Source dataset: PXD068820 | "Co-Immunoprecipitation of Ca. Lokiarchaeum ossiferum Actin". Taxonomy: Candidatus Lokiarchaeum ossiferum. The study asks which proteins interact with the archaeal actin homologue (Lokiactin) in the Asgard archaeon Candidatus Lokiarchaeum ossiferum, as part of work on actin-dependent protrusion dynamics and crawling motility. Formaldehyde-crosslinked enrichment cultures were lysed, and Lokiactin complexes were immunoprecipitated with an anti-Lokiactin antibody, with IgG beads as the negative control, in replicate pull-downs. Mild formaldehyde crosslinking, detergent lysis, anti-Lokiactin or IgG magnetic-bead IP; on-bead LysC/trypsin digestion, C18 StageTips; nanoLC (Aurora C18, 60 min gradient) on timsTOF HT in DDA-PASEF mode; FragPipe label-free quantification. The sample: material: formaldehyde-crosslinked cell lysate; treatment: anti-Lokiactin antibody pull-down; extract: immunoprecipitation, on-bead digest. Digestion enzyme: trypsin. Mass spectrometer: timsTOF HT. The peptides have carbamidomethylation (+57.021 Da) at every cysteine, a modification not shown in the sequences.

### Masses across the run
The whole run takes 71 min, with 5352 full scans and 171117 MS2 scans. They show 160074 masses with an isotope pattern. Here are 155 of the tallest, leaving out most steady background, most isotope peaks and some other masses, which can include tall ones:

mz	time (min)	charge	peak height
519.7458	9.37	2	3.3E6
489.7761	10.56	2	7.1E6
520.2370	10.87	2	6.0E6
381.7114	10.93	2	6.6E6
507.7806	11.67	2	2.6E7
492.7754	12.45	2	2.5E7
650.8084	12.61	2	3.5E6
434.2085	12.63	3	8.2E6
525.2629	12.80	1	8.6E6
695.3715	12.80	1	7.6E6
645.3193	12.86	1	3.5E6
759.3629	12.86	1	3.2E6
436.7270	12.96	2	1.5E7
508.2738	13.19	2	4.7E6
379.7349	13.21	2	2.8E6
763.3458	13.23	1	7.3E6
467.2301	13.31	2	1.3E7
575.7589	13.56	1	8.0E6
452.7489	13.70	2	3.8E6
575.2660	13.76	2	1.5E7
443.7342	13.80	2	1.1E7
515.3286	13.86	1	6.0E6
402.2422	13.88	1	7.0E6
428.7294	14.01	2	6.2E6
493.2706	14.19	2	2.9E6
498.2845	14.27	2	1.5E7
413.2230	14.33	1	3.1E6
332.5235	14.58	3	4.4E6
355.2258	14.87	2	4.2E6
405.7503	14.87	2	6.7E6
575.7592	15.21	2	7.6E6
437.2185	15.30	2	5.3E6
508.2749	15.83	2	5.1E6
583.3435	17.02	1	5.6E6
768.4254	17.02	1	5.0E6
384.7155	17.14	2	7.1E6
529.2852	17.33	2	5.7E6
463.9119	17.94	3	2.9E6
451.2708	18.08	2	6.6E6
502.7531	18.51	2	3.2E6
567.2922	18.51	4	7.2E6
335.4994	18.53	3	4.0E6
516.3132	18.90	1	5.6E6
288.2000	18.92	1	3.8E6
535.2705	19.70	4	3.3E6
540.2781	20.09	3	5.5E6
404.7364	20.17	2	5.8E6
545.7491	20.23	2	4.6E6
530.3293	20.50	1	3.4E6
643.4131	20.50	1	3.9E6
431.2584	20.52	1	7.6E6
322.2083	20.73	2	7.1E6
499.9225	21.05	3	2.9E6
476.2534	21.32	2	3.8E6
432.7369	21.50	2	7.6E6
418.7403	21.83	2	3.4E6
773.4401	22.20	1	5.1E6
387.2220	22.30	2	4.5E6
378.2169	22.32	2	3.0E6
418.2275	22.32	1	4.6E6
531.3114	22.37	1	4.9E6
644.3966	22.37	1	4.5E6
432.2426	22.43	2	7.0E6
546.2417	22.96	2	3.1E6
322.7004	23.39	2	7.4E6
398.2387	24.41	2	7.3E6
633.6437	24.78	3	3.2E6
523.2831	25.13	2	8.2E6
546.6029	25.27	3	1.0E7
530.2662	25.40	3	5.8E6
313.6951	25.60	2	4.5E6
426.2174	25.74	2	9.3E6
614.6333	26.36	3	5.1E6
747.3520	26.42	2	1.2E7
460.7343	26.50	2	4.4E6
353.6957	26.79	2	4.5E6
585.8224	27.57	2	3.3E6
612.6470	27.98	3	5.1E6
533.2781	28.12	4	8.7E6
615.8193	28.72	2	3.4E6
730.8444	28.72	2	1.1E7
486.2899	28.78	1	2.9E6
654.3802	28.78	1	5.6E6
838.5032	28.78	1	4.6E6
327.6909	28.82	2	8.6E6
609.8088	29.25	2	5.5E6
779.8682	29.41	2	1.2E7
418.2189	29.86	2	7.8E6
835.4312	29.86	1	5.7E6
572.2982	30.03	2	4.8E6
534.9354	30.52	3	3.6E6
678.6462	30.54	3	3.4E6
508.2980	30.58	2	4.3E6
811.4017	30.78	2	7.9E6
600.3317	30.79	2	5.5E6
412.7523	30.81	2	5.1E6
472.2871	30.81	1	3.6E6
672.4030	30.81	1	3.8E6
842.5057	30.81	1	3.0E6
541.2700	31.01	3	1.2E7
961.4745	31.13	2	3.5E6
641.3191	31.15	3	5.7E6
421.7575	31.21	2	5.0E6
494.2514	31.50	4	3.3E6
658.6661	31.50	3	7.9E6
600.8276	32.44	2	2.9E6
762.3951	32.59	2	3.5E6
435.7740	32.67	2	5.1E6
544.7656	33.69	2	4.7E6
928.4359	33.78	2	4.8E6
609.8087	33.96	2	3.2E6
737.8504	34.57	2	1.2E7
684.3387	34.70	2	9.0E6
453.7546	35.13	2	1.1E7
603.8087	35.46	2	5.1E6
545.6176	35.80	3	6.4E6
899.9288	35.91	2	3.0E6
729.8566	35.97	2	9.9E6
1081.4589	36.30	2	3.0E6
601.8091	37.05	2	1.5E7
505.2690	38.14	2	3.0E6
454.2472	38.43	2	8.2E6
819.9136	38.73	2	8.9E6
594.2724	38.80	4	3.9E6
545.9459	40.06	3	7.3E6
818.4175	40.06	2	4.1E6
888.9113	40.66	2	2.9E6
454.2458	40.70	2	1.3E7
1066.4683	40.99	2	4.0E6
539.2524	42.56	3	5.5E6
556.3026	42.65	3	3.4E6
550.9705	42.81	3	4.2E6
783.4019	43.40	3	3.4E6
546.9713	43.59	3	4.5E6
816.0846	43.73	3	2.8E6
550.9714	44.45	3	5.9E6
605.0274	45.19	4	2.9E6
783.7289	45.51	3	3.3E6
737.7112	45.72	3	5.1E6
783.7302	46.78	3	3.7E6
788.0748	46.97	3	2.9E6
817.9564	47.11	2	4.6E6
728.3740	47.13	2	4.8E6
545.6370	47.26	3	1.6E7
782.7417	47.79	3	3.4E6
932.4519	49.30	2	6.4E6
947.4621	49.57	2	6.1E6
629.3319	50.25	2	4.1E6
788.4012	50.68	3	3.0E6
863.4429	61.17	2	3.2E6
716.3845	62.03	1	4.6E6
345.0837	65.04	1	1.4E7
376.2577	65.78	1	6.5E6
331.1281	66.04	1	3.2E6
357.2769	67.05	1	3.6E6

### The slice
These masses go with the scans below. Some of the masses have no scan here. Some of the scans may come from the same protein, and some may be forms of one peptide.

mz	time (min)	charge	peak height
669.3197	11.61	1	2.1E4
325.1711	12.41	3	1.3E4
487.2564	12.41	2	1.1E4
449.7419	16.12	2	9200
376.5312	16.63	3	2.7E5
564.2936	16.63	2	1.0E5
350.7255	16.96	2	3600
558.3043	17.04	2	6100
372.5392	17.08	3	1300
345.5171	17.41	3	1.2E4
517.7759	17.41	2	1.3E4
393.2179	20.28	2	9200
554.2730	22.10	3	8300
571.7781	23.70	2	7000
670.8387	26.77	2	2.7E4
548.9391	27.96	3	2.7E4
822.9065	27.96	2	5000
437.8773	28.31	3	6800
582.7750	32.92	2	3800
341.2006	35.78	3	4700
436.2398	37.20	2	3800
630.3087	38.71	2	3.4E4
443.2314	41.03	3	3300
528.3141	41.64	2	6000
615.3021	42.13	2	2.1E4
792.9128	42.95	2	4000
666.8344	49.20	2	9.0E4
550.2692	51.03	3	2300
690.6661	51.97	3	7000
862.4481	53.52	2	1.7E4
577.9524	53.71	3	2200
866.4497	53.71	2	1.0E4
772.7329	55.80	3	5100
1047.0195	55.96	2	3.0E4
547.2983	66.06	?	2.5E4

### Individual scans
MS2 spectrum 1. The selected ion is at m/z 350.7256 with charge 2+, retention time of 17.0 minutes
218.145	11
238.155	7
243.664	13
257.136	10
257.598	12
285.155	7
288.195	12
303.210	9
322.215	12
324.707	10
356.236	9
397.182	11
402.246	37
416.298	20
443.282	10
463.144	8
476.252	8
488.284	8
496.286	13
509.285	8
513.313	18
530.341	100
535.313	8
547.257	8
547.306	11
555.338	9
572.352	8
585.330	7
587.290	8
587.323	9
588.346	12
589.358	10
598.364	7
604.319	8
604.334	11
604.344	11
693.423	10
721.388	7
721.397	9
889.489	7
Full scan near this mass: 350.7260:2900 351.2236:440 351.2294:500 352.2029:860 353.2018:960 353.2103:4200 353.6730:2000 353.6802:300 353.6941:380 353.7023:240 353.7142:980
Assignment: GIGGIRK, probable
From: Acetate--CoA ligase [ADP-forming] II subunit alpha (NEF87_004163, A0ABY6HWH2)
Assigned peaks:
ion	m/z
y2	303.210
y3	416.298
y5	530.341
y6++	322.215
b4	285.155
y5-NH3	513.313

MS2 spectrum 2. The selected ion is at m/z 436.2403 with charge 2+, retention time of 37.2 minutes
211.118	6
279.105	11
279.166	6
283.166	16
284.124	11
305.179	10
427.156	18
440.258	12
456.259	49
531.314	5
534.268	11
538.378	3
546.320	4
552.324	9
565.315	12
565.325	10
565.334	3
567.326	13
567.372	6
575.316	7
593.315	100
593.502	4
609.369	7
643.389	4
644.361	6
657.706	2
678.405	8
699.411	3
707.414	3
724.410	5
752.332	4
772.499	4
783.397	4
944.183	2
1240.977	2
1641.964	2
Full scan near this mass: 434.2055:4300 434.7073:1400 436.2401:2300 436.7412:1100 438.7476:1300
Assignment: ARLDHLF, uncertain
From: Tetratricopeptide repeat protein (NEF87_003964, A0ABY6HVZ0), if the peptide is right
Assigned peaks:
ion	m/z
y2	279.166
b4	456.259
b5	593.315
b2-NH3	211.118
b5-H2O	575.316
a5	565.325

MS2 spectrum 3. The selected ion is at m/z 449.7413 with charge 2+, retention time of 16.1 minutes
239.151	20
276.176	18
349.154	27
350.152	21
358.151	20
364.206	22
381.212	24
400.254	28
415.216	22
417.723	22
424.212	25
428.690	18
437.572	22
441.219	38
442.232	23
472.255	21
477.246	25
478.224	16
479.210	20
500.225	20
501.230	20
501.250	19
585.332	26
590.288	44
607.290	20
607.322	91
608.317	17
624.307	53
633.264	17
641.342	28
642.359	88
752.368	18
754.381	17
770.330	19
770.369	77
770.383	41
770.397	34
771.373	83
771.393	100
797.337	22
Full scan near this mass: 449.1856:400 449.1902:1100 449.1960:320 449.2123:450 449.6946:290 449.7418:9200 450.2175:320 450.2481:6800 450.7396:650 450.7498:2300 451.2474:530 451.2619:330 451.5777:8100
Assignment: KSFNFQK, probable
From: Condensation domain-containing protein (NEF87_000238, A0ABY6HKW8)
Assigned peaks:
ion	m/z
y6	770.383
b4	477.246
b5	624.307
b6	752.368
b5-NH3	607.290

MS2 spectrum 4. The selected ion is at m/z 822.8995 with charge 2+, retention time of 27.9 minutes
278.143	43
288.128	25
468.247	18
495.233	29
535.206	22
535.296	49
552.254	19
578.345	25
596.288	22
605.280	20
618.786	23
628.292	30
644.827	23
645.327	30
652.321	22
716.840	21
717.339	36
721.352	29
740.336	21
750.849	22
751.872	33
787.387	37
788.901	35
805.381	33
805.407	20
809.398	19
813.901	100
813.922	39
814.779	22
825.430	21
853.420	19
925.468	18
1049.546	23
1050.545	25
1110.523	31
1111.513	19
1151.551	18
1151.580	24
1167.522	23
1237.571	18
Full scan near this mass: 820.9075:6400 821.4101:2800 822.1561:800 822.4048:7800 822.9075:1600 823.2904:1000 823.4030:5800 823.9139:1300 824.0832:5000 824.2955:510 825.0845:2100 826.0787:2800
Assignment: AAAGSHTGSLAADGSIMK, secure
From: Acetate--CoA ligase [ADP-forming] II subunit alpha (NEF87_004163, A0ABY6HWH2)
Assigned peaks:
ion	m/z
y5	535.296
y7	721.352
y11	1049.546
y16++	751.872
y17++	787.387
b6	495.233
b7	596.288
b9	740.336
b10	853.420
b13	1110.523
b15-H2O++	618.786
a10	825.430
precursor-H2O++	813.901
y11 M+1	1050.545

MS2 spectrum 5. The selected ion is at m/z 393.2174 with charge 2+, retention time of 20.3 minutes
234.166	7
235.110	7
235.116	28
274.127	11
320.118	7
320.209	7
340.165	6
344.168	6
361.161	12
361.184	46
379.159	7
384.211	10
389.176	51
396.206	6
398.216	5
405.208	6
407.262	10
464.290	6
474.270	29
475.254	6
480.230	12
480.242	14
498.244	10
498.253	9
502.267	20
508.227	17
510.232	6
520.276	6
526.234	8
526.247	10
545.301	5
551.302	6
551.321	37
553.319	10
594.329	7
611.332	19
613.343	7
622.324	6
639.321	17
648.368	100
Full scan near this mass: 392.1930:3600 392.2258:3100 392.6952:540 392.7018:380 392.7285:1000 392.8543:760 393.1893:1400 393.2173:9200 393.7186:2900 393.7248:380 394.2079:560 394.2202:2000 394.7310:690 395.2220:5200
Assignment: HPSGFLK, secure
From: CoB--CoM heterodisulfide reductase iron-sulfur subunit A (NEF87_004621, A0ABY6HYB2)
Assigned peaks:
ion	m/z
y3	407.262
y4	464.290
y5	551.321
y6	648.368
b2	235.116
b5	526.247
b6	639.321
b4-H2O	361.161
b5-H2O	508.227
a5	498.244
precursor-H2O++	384.211
internal-SGFL	405.208
internal-PSGFL	502.267

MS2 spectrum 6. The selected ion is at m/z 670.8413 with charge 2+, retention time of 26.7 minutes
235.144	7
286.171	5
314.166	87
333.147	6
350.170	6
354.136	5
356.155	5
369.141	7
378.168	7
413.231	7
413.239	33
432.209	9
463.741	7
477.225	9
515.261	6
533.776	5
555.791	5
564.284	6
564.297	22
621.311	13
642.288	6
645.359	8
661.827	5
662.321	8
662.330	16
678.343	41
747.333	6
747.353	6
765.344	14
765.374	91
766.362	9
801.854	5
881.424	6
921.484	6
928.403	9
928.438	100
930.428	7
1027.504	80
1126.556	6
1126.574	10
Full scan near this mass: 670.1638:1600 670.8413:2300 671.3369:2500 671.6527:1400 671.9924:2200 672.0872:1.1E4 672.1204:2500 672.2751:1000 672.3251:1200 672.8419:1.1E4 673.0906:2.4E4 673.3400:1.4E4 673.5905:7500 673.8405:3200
Assignment: DVVVYSGGTTSAGK, secure
From: Acetate--CoA ligase [ADP-forming] II subunit alpha (NEF87_004163, A0ABY6HWH2)
Assigned peaks:
ion	m/z
y6	564.297
y7	621.311
y8	678.343
y9	765.374
y10	928.438
y11	1027.504
y12	1126.574
b3	314.166
b4	413.239
y9-H2O	747.353
a3	286.171
precursor-H2O++	661.827
precursor-NH3++	662.321
internal-VYS	350.170

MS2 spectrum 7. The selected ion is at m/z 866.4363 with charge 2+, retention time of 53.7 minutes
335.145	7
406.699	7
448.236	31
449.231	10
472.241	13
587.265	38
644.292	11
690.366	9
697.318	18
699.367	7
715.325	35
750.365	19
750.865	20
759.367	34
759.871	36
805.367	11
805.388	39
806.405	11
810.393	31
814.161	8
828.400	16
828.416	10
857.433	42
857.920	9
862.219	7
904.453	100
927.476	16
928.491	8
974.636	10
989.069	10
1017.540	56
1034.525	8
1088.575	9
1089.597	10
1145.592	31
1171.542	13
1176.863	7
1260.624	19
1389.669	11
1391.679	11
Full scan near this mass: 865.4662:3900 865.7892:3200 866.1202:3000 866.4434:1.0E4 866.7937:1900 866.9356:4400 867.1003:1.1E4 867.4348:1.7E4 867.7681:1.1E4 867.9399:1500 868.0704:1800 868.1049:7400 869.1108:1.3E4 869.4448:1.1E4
Assignment: ITQEDGALVDEILCR, secure
From: CoB--CoM heterodisulfide reductase iron-sulfur subunit A (NEF87_004621, A0ABY6HYB2)
Assigned peaks:
ion	m/z
y2	335.145
y3	448.236
y5	690.366
y6	805.388
y7	904.453
y8	1017.540
y9	1088.575
y10	1145.592
y11	1260.624
y12	1389.669
y13++	759.367
b4	472.241
b5	587.265
b6	644.292
b7	715.325
b8	828.416
b9	927.476
b11	1171.542
y13-H2O++	750.365
y13-NH3++	750.865
b7-H2O	697.318
b8-H2O	810.393
precursor-H2O++	857.433
precursor-NH3++	857.920
y13++ M+1	759.871

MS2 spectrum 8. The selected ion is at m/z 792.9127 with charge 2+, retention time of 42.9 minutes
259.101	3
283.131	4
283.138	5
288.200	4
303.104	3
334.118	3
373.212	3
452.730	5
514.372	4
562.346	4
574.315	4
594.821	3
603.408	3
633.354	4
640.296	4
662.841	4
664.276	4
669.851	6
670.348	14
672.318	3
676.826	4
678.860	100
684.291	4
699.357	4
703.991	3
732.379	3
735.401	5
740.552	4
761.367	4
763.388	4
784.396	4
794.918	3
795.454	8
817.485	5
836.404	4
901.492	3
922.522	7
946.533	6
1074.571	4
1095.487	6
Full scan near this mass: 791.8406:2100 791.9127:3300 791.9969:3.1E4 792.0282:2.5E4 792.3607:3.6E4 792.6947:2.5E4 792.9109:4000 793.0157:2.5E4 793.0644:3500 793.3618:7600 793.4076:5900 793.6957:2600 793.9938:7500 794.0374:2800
Assignment: DLPANEQSESLILR, secure
From: Tetratricopeptide repeat protein (NEF87_003964, A0ABY6HVZ0)
Assigned peaks:
ion	m/z
y2	288.200
y4	514.372
y7	817.485
y9	1074.571
y10++	594.821
y12++	678.860
y13++	735.401
b6	640.296
y12-H2O++	669.851
y12-NH3++	670.348
precursor-NH3++	784.396

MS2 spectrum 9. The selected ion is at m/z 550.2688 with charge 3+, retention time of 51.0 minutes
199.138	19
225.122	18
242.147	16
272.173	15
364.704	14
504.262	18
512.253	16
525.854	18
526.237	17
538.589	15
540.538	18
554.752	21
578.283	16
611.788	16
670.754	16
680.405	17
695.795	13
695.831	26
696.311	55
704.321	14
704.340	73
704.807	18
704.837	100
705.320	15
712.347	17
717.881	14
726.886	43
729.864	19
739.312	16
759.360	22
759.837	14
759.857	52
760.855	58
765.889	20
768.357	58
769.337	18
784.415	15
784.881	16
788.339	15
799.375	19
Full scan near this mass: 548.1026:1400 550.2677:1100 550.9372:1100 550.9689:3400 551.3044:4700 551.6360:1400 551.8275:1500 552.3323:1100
Assignment: IQWLGHDSFMVMGK, probable
From: MBL fold metallo-hydrolase (NEF87_000826, A0ABY6HMA0)
Assigned peaks:
ion	m/z
y6	712.347
y7	799.375
y9++	526.237
y10++	554.752
y12++	704.340
y13++	768.357
b2	242.147
y12-NH3++	695.831
y13-H2O++	759.360
y13-NH3++	759.857
b2-NH3	225.122
y12++ M+1	704.837

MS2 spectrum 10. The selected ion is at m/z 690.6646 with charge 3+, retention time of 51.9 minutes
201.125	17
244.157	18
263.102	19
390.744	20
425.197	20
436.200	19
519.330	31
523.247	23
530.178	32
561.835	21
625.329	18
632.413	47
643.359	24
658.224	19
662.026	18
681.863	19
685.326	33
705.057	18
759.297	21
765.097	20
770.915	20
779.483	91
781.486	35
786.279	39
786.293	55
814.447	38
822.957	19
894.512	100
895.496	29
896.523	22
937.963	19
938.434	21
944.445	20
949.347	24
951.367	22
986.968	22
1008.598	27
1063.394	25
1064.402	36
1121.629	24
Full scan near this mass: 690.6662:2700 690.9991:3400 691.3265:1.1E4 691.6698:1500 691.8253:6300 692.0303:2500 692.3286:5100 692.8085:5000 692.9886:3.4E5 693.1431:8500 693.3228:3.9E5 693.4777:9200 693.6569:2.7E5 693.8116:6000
Assignment: PSDDDQQYNLDFIFKPK, secure
From: Acetate--CoA ligase [ADP-forming] II subunit alpha (NEF87_004163, A0ABY6HWH2)
Assigned peaks:
ion	m/z
y4	519.330
y5	632.413
y6	779.483
y7	894.512
y9	1121.629
y12++	770.915
y16++	986.968
b5	530.178
b6	658.224
b7	786.293
b8	949.347
b9	1063.394
internal-DF	263.102

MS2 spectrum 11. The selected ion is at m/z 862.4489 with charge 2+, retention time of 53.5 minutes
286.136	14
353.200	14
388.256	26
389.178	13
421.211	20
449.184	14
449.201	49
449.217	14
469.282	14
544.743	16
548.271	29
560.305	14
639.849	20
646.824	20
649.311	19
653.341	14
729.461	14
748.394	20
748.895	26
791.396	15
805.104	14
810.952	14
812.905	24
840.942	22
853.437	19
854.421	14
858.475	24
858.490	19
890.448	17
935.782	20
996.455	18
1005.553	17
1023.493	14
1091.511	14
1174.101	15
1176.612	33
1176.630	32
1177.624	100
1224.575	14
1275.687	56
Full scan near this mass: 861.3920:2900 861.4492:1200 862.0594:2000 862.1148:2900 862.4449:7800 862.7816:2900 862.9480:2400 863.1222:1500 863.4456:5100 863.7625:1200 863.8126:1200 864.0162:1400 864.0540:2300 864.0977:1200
Assignment: VEGYVGNFEVEILQK, secure
From: CoB--CoM heterodisulfide reductase iron-sulfur subunit A (NEF87_004621, A0ABY6HYB2)
Assigned peaks:
ion	m/z
y3	388.256
y6	729.461
y7	858.490
y8	1005.553
y9++	560.305
y10	1176.630
y11	1275.687
y13++	748.394
y14++	812.905
b3	286.136
b4	449.201
b5	548.271
precursor-H2O++	853.437
y13++ M+1	748.895

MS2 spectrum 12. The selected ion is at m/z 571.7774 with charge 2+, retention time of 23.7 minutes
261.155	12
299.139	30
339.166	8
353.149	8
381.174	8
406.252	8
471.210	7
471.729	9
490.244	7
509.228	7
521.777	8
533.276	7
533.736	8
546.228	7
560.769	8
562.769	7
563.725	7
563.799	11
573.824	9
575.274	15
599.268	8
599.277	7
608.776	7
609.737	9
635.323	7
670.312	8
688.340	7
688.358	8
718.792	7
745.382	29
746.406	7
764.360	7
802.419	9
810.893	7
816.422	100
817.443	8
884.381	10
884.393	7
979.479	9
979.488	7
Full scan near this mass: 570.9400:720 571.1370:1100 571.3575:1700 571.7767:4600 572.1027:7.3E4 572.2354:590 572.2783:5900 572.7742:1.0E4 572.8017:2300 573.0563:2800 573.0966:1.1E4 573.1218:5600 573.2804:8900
Assignment: YYAGINNEAK, secure
From: Tetratricopeptide repeat protein (NEF87_003964, A0ABY6HVZ0)
Assigned peaks:
ion	m/z
y5	575.274
y6	688.358
y7	745.382
y8	816.422
y9	979.488
y9++	490.244
a2	299.139
precursor-H2O++	562.769

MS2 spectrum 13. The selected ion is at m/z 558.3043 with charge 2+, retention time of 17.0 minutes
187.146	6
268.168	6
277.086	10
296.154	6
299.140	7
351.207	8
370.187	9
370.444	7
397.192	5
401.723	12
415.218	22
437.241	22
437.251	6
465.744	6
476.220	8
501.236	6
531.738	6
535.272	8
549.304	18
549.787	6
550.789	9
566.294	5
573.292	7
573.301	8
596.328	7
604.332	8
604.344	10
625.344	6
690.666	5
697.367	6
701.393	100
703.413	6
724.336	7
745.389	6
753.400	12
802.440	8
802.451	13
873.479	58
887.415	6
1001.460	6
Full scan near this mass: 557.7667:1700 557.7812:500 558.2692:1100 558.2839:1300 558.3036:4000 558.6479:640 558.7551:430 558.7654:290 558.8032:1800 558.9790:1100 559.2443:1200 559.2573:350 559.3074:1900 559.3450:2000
Assignment: EIATPAETRK, probable
From: 3-keto-5-aminohexanoate cleavage protein (NEF87_002601, A0ABY6HS27)
Assigned peaks:
ion	m/z
y5	604.344
y6	701.393
y7	802.440
y7++	401.723
y8	873.479
y8++	437.241
b4	415.218
precursor-H2O++	549.304
precursor-NH3++	549.787

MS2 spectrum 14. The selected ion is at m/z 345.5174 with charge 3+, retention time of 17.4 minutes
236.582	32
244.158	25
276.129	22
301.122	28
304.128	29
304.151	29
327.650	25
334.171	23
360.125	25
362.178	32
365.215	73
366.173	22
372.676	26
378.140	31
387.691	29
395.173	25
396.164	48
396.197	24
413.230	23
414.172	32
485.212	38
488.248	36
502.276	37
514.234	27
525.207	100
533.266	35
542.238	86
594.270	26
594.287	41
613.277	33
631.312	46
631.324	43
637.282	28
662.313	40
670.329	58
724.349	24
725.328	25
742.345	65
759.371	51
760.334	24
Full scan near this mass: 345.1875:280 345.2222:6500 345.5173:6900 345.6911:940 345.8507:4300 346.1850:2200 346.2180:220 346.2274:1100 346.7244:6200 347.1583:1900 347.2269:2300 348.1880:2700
Assignment: KFQEHFAK, probable
From: 2-amino-3-ketobutyrate coenzyme A ligase (NEF87_000165, A0ABY6HKG1)
Assigned peaks:
ion	m/z
y3	365.215
y4	502.276
y5	631.324
y6	759.371
b4	533.266
b5	670.329
y6-NH3	742.345
internal-EHF-H2O	396.164
internal-EHF	414.172
internal-EHFA	485.212

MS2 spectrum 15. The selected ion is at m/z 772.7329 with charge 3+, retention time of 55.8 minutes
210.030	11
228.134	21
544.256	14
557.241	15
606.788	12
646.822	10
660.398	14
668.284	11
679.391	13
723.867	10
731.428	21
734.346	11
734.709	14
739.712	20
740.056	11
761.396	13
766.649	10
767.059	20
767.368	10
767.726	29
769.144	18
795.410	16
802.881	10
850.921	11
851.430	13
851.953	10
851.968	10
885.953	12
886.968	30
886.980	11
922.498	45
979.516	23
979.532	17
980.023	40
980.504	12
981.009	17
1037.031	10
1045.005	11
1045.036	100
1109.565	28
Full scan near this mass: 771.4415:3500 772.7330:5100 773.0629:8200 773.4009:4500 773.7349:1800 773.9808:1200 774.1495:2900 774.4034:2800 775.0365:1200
Assignment: VQMNAALTREDLDQALASIEK, probable
From: 2-amino-3-ketobutyrate coenzyme A ligase (NEF87_000165, A0ABY6HKG1)
Assigned peaks:
ion	m/z
y6	660.398
y7	731.428
y16++	886.968
y17++	922.498
y18++	979.516
y19++	1045.036
y20+++	739.712
b2	228.134
b5	544.256
b11-NH3++	606.788
precursor-NH3+++	767.059
y18++ M+1	980.023

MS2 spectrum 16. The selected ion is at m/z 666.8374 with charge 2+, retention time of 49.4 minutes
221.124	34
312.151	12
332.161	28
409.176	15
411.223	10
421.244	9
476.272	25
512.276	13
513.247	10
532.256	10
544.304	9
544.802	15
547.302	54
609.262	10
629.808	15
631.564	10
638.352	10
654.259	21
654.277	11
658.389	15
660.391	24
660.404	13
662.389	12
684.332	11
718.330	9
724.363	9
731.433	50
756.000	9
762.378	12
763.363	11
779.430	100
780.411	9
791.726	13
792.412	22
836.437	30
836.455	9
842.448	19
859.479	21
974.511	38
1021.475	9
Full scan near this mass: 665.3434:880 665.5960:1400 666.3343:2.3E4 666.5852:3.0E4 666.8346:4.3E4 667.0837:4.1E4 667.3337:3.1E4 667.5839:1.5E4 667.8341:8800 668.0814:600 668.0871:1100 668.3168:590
Assignment: EDLDQALASIEK as its M+1 isotope, secure
From: 2-amino-3-ketobutyrate coenzyme A ligase (NEF87_000165, A0ABY6HKG1)
Assigned peaks:
ion	m/z
y4	476.272
y5	547.302
y6	660.391
y7	731.433
y8	859.479
y9	974.511
y10++	544.304
y8-NH3	842.448
y8-H2O++	421.244
b6-H2O	654.277
y10++ M+1	544.802

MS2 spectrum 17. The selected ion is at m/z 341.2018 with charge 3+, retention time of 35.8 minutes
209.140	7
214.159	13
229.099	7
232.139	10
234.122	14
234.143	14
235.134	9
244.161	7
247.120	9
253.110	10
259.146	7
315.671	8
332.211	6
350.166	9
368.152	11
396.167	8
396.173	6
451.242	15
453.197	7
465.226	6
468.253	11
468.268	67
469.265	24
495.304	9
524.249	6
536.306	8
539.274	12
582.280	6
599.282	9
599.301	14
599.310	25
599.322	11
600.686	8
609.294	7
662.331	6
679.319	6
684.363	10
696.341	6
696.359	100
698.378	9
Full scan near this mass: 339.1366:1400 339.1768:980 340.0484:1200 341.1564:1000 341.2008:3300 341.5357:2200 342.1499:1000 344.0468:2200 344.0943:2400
Assignment: VIIPMHVGR, favoured
From: MBL fold metallo-hydrolase (NEF87_000826, A0ABY6HMA0), if the peptide is right
Assigned peaks:
ion	m/z
y2	232.139
y4	468.268
y5	599.310
y6	696.359
y4-NH3	451.242
y5-NH3	582.280
internal-PM	229.099
internal-PMHV	465.226

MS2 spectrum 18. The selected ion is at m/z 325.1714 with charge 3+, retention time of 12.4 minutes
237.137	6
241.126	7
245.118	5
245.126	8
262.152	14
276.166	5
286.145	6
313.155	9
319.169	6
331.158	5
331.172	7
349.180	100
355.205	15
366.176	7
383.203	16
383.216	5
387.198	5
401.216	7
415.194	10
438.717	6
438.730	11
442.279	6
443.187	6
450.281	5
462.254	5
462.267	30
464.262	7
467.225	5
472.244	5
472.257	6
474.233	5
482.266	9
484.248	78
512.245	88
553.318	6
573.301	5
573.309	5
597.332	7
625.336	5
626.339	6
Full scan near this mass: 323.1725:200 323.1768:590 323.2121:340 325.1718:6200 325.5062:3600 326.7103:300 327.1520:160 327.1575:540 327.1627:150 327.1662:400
Assignment: PREELSSR, secure
Assigned peaks:
ion	m/z
y2	262.152
y3	349.180
y4	462.267
y7++	438.730
b3	383.203
b4	512.245
b5	625.336
y2-NH3	245.126
y3-H2O	331.172
y5-H2O	573.301
b2-NH3	237.137
b3-NH3	366.176
a3	355.205
a4	484.248
a5	597.332
precursor-H2O+++	319.169
internal-REE	415.194

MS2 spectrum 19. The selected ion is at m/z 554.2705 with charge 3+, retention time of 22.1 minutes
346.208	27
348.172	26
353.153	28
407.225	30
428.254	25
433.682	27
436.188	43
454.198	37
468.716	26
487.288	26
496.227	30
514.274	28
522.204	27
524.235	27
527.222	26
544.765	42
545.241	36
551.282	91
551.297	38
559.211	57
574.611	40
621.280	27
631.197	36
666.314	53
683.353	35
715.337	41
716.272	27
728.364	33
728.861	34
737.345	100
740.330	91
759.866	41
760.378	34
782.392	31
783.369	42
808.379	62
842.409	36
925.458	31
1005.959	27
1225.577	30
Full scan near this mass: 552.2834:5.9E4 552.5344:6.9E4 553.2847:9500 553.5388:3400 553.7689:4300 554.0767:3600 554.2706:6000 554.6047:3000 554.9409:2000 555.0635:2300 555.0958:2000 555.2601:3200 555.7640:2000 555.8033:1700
Compared with scan 4, this peptide measures about 16.01 Da heavier. Shared peaks include scan 4's b9. Moved by the same mass, divided by the ion's charge: scan 4's y7 to 737.345, y16++ to 759.866.
Assignment: AAAGSHTGSLAADGSIM(+15.99)K, probable
From: Acetate--CoA ligase [ADP-forming] II subunit alpha (NEF87_004163, A0ABY6HWH2)
Assigned peaks:
ion	m/z
y3	407.225
y5	551.282
y6	666.314
y7	737.345
y8	808.379
y16++	759.866
b9	740.330
y5-CH4SO	487.288
y15-H2O++	715.337
internal-AGSH	353.153

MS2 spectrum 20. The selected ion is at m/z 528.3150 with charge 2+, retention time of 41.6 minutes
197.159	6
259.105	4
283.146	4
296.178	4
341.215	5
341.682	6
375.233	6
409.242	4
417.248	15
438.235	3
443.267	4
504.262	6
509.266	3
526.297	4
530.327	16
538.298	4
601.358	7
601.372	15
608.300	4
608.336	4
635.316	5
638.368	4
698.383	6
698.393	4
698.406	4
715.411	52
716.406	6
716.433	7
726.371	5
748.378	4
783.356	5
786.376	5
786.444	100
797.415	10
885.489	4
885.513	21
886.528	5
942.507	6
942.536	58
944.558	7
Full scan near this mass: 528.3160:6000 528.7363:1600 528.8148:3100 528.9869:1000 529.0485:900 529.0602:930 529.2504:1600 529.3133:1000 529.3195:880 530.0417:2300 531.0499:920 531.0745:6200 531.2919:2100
Assignment: IGVANALLER, secure
From: N-acetyltransferase domain-containing protein (NEF87_002630, A0ABY6HS57)
Assigned peaks:
ion	m/z
y3	417.248
y4	530.327
y5	601.372
y6	715.411
y7	786.444
y8	885.513
y8++	443.267
y9	942.536
b4	341.215
b6	526.297
y6-NH3	698.383
b5-NH3	438.235
b6-NH3	509.266

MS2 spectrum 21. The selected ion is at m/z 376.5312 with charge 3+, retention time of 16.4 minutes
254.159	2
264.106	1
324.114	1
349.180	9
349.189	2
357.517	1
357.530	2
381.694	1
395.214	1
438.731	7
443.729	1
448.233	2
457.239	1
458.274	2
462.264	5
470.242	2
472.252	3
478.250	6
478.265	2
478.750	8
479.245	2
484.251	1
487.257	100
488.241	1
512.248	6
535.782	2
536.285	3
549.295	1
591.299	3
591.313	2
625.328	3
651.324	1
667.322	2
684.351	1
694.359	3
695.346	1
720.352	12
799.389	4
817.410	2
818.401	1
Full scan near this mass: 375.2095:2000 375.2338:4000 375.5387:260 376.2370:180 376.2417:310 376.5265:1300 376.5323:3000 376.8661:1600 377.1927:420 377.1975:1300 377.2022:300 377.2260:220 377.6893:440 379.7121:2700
Compared with scan 18, this peptide measures about 154.08 Da heavier. Shared peaks include that scan's y3, y4 and y7++.
Assignment: GPPREELSSR, secure
Assigned peaks:
ion	m/z
y3	349.180
y4	462.264
y5	591.313
y6	720.352
y7++	438.731
y8++	487.257
y9++	535.782
y8-H2O++	478.250
y8-NH3++	478.750
b7-NH3++	381.694
internal-PR	254.159
internal-PREE	512.248
internal-PREEL	625.328

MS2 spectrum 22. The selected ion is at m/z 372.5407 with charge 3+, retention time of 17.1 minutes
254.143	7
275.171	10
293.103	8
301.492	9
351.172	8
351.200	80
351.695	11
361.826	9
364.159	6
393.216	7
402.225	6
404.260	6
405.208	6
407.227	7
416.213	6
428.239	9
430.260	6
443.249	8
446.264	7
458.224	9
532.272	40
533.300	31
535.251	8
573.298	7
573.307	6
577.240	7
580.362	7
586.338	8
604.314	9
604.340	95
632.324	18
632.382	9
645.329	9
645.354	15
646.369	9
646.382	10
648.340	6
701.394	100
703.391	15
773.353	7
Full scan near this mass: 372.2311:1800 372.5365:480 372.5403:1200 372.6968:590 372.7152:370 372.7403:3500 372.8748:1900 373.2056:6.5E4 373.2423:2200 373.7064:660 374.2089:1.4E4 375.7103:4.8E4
Assignment: EIATPAETRK, probable
From: 3-keto-5-aminohexanoate cleavage protein (NEF87_002601, A0ABY6HS27)
Assigned peaks:
ion	m/z
y3	404.260
y4	533.300
y5	604.340
y6	701.394
y6++	351.200
y5-H2O	586.338
y7-NH3++	393.216
y8-H2O++	428.239

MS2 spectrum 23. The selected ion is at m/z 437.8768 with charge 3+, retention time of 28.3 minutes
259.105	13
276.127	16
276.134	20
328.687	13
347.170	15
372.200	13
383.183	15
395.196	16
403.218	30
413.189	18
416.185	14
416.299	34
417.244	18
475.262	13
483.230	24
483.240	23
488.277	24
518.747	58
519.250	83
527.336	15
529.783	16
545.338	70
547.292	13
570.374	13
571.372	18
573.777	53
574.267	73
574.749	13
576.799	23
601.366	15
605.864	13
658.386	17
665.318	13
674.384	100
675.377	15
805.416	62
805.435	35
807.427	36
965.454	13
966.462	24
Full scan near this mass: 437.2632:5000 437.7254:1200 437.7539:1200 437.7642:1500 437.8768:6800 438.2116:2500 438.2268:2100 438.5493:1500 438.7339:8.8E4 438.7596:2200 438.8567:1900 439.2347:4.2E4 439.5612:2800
Assignment: FQACMEEIRK, secure
From: 3-keto-5-aminohexanoate cleavage protein (NEF87_002601, A0ABY6HS27)
Assigned peaks:
ion	m/z
y3	416.299
y4	545.338
y5	674.384
y6	805.416
y6++	403.218
y7	965.454
y7++	483.230
y8++	518.747
b2	276.134
b3	347.170
y4-H2O	527.336
y5-H2O++	328.687
y9-H2O++	573.777
y9-NH3++	574.267
b2-NH3	259.105
b9-NH3++	574.749

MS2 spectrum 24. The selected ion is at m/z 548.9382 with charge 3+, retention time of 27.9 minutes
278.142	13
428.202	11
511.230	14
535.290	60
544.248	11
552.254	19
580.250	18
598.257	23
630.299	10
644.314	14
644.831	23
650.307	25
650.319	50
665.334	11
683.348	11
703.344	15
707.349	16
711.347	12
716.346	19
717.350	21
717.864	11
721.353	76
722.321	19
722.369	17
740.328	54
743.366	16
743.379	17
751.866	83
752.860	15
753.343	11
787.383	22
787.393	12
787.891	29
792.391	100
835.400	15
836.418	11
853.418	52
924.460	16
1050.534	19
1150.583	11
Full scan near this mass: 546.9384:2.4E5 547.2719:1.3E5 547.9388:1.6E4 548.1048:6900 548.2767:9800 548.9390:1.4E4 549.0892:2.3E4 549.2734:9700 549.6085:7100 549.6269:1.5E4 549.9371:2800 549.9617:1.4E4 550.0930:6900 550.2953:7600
Same neutral mass as scan 4, in a different charge state and at about the same time. The peaks in common include scan 4's b9, b10, y5, y7, y16++ and y17++.
Assignment: AAAGSHTGSLAADGSIMK, secure
From: Acetate--CoA ligase [ADP-forming] II subunit alpha (NEF87_004163, A0ABY6HWH2)
Assigned peaks:
ion	m/z
y5	535.290
y6	650.319
y7	721.353
y8	792.391
y12	1150.583
y13++	644.314
y15++	716.346
y16++	751.866
y17++	787.383
b9	740.328
b10	853.418
b11	924.460
y7-H2O	703.344
y15-H2O++	707.349
b9-H2O	722.321
b10-H2O	835.400
y17++ M+1	787.891

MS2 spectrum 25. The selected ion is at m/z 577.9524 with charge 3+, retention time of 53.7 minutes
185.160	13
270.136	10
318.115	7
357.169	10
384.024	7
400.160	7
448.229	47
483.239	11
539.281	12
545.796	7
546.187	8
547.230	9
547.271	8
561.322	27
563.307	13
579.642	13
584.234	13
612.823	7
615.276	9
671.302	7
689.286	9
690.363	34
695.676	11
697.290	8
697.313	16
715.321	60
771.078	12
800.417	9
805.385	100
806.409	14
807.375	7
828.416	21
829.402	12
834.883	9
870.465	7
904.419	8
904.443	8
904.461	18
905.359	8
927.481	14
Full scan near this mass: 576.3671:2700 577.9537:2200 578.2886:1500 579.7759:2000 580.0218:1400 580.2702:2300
The same neutral mass as scan 7, in a different charge state and at about the same time. Shared peaks include that scan's b7, b8, b9, y3, y5, y6 and y7.
Assignment: ITQEDGALVDEILCR, probable
From: CoB--CoM heterodisulfide reductase iron-sulfur subunit A (NEF87_004621, A0ABY6HYB2)
Assigned peaks:
ion	m/z
y3	448.229
y4	561.322
y5	690.363
y6	805.385
y7	904.461
b7	715.321
b8	828.416
b9	927.481
b7-H2O	697.313
a8	800.417

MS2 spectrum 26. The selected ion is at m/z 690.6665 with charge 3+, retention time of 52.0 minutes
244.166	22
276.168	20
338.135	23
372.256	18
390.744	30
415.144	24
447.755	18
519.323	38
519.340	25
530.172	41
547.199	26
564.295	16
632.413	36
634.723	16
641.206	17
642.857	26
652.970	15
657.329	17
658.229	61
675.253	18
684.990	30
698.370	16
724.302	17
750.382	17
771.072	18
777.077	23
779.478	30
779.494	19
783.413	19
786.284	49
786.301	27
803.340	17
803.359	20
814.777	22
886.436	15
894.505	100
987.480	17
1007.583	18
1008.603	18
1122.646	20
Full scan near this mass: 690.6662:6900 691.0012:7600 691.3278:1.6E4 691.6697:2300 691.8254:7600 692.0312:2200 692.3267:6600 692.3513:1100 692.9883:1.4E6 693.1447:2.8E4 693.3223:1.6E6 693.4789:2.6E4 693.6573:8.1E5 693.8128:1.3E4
Same precursor as scan 10 and at about the same time. Shared peaks include scan 10's b5, b6, b7, y4, y5, y6 and y7.
Assignment: PSDDDQQYNLDFIFKPK, secure
From: Acetate--CoA ligase [ADP-forming] II subunit alpha (NEF87_004163, A0ABY6HWH2)
Assigned peaks:
ion	m/z
y2	244.166
y3	372.256
y4	519.323
y5	632.413
y6	779.478
y7	894.505
y7++	447.755
y8	1007.583
y10++	642.857
b4	415.144
b5	530.172
b6	658.229
b7	786.284
y11-NH3++	698.370
b6-NH3	641.206
precursor-NH3+++	684.990
internal-FK	276.168

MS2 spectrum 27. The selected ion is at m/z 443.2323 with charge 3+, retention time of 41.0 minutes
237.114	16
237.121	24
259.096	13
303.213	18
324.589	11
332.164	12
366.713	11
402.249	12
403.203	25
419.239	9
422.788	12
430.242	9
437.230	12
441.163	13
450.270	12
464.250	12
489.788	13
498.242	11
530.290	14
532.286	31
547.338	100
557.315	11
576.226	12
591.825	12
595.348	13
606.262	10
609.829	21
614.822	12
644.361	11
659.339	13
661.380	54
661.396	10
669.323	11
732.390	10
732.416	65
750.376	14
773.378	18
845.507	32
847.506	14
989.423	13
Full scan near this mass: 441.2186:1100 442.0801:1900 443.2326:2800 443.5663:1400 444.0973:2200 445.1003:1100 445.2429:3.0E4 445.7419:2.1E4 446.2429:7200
Assignment: TYSMLANPFRK, secure
From: Acetate--CoA ligase [ADP-forming] II subunit alpha (NEF87_004163, A0ABY6HWH2)
Assigned peaks:
ion	m/z
y2	303.213
y4	547.338
y5	661.380
y6	732.416
y6++	366.713
y7	845.507
y9++	532.286
y5-NH3	644.361
a2	237.121
precursor-H2O+++	437.230
internal-SML	332.164
internal-SMLA	403.203

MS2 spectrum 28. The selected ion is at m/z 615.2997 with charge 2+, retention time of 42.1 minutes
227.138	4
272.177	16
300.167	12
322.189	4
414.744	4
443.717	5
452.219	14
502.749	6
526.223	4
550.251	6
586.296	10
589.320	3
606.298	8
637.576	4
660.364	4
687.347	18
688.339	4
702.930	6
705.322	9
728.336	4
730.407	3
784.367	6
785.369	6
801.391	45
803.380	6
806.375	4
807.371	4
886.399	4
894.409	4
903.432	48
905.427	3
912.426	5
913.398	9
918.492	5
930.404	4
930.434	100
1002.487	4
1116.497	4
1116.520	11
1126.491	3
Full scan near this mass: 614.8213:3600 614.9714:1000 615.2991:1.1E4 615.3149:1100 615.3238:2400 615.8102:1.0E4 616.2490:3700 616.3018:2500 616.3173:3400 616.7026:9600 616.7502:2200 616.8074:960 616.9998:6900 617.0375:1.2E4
Assignment: LWENTTYFR, secure
From: 2-amino-3-ketobutyrate coenzyme A ligase (NEF87_000165, A0ABY6HKG1)
Assigned peaks:
ion	m/z
y2	322.189
y4	586.296
y5	687.347
y6	801.391
y7	930.434
y8	1116.520
b2	300.167
y6-NH3	784.367
y7-H2O	912.426
y7-NH3	913.398
y8-NH3++	550.251
b4-NH3	526.223
b6-NH3	728.336
a2	272.177
precursor-H2O++	606.298

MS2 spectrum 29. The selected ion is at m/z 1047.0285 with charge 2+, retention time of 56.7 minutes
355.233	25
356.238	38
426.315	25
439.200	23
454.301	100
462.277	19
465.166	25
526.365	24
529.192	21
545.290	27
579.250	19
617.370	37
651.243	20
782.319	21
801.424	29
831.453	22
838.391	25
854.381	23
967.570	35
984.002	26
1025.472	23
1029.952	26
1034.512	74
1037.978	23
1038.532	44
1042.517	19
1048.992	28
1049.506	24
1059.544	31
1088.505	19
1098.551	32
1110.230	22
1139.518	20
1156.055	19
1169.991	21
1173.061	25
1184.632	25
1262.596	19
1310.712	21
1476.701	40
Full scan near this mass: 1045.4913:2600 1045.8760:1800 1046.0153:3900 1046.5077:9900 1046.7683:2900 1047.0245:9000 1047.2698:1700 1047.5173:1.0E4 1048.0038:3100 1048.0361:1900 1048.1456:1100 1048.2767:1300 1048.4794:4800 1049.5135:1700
Assignment: GALLVYDVNNPVSFDNLDK, probable
From: GTP-binding protein (NEF87_002490, A0ABY6HS19)
Assigned peaks:
ion	m/z
y7	838.391
y9	1034.512
y11	1262.596
y13	1476.701
b4	355.233
b5	454.301
b8	831.453
b10	1059.544
b10-NH3	1042.517

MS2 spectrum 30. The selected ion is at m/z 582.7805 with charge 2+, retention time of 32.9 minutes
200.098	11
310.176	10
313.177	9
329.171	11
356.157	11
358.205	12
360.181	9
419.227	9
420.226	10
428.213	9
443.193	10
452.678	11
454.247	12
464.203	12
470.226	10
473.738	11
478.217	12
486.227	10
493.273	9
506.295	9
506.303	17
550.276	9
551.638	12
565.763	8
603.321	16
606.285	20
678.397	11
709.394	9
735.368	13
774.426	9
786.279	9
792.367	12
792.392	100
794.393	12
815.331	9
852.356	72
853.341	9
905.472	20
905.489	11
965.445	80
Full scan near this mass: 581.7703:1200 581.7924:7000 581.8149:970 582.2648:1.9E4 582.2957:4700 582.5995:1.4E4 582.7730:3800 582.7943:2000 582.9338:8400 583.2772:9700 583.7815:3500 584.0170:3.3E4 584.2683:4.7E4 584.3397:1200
Assignment: AQIDMDACIK, favoured
From: CoB--CoM heterodisulfide reductase iron-sulfur subunit A (NEF87_004621, A0ABY6HYB2), if the peptide is right
Assigned peaks:
ion	m/z
y3	420.226
y5	606.285
y7	852.356
y8	965.445
b4	428.213

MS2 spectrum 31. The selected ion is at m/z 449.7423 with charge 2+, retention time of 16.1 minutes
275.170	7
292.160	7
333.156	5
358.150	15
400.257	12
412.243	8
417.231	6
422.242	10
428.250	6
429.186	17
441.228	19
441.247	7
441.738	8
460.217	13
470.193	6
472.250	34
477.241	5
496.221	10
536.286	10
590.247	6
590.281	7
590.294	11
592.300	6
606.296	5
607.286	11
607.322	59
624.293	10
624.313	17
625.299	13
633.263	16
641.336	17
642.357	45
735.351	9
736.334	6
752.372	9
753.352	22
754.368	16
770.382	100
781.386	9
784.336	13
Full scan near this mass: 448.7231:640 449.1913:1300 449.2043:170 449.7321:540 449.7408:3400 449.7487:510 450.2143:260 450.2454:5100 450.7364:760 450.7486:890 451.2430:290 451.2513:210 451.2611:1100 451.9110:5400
Same precursor as scan 3 and at about the same time. Recurring here: that scan's b4, b5, b6 and y6.
Assignment: KSFNFQK, secure
From: Condensation domain-containing protein (NEF87_000238, A0ABY6HKW8)
Assigned peaks:
ion	m/z
y2	275.170
y3	422.242
y4	536.286
y6	770.382
b4	477.241
b5	624.313
b6	752.372
y6-NH3	753.352
b4-NH3	460.217
b5-H2O	606.296
b5-NH3	607.286
b6-NH3	735.351
precursor-NH3++	441.228
internal-SFNF	496.221

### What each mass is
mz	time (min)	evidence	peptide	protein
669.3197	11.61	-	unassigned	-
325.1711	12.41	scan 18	PREELSSR	-
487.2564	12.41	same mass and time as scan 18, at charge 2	PREELSSR	-
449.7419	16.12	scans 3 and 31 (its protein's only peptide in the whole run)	KSFNFQK	Condensation domain-containing protein (A0ABY6HKW8) (rests on one peptide)
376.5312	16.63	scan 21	GPPREELSSR	-
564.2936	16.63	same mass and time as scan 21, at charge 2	GPPREELSSR	-
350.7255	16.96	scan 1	GIGGIRK	Acetate--CoA ligase [ADP-forming] II subunit alpha (A0ABY6HWH2)
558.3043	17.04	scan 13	EIATPAETRK	3-keto-5-aminohexanoate cleavage protein (A0ABY6HS27)
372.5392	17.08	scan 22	EIATPAETRK	3-keto-5-aminohexanoate cleavage protein (A0ABY6HS27)
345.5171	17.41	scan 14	KFQEHFAK	2-amino-3-ketobutyrate coenzyme A ligase (A0ABY6HKG1)
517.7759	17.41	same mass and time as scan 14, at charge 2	KFQEHFAK	2-amino-3-ketobutyrate coenzyme A ligase (A0ABY6HKG1)
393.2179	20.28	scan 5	HPSGFLK	CoB--CoM heterodisulfide reductase iron-sulfur subunit A (A0ABY6HYB2)
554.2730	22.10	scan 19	AAAGSHTGSLAADGSIM(+15.99)K	Acetate--CoA ligase [ADP-forming] II subunit alpha (A0ABY6HWH2)
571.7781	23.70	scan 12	YYAGINNEAK	Tetratricopeptide repeat protein (A0ABY6HVZ0)
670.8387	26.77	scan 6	DVVVYSGGTTSAGK	Acetate--CoA ligase [ADP-forming] II subunit alpha (A0ABY6HWH2)
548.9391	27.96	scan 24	AAAGSHTGSLAADGSIMK	Acetate--CoA ligase [ADP-forming] II subunit alpha (A0ABY6HWH2)
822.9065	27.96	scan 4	AAAGSHTGSLAADGSIMK	Acetate--CoA ligase [ADP-forming] II subunit alpha (A0ABY6HWH2)
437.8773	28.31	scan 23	FQACMEEIRK	3-keto-5-aminohexanoate cleavage protein (A0ABY6HS27)
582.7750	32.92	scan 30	AQIDMDACIK (uncertain)	CoB--CoM heterodisulfide reductase iron-sulfur subunit A (A0ABY6HYB2), if the peptide is right
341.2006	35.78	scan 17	VIIPMHVGR (uncertain)	MBL fold metallo-hydrolase (A0ABY6HMA0), if the peptide is right
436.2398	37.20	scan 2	ARLDHLF (uncertain)	Tetratricopeptide repeat protein (A0ABY6HVZ0), if the peptide is right
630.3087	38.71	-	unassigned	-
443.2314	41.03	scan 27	TYSMLANPFRK	Acetate--CoA ligase [ADP-forming] II subunit alpha (A0ABY6HWH2)
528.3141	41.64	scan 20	IGVANALLER	N-acetyltransferase domain-containing protein (A0ABY6HS57)
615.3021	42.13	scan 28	LWENTTYFR	2-amino-3-ketobutyrate coenzyme A ligase (A0ABY6HKG1)
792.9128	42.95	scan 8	DLPANEQSESLILR	Tetratricopeptide repeat protein (A0ABY6HVZ0)
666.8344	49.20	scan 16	EDLDQALASIEK as its M+1 isotope	2-amino-3-ketobutyrate coenzyme A ligase (A0ABY6HKG1)
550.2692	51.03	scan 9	IQWLGHDSFMVMGK	MBL fold metallo-hydrolase (A0ABY6HMA0)
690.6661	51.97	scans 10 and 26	PSDDDQQYNLDFIFKPK	Acetate--CoA ligase [ADP-forming] II subunit alpha (A0ABY6HWH2)
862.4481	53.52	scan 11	VEGYVGNFEVEILQK	CoB--CoM heterodisulfide reductase iron-sulfur subunit A (A0ABY6HYB2)
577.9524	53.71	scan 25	ITQEDGALVDEILCR	CoB--CoM heterodisulfide reductase iron-sulfur subunit A (A0ABY6HYB2)
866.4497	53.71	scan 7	ITQEDGALVDEILCR	CoB--CoM heterodisulfide reductase iron-sulfur subunit A (A0ABY6HYB2)
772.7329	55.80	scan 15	VQMNAALTREDLDQALASIEK	2-amino-3-ketobutyrate coenzyme A ligase (A0ABY6HKG1)
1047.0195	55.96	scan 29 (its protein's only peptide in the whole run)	GALLVYDVNNPVSFDNLDK	GTP-binding protein (A0ABY6HS19) (rests on one peptide)
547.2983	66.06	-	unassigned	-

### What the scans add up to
- Scans 1, 4, 6, 10, 19, 24, 26 and 27: 5 peptides of Acetate--CoA ligase [ADP-forming] II subunit alpha (NEF87_004163, A0ABY6HWH2). These scans cover residues 2-18, 246-277, 300-310 and 473-479 of its 487 residues.
- Scans 5, 7, 11 and 25: 3 peptides of CoB--CoM heterodisulfide reductase iron-sulfur subunit A (NEF87_004621, A0ABY6HYB2). These scans cover residues 21-35, 310-316 and 398-412 of its 454 residues. Scan 30 may belong here too.
- Scans 8 and 12: 2 peptides of Tetratricopeptide repeat protein (NEF87_003964, A0ABY6HVZ0). These scans cover residues 457-470 and 516-525 of its 625 residues. Scan 2 may belong here too.
- Scans 13, 22 and 23: 2 peptides of 3-keto-5-aminohexanoate cleavage protein (NEF87_002601, A0ABY6HS27). These scans cover residues 63-72 and 258-267 of its 273 residues.
- Scans 14, 15, 16 and 28: 4 peptides of 2-amino-3-ketobutyrate coenzyme A ligase (NEF87_000165, A0ABY6HKG1). These scans cover residues 90-97, 299-307 and 367-387 of its 395 residues.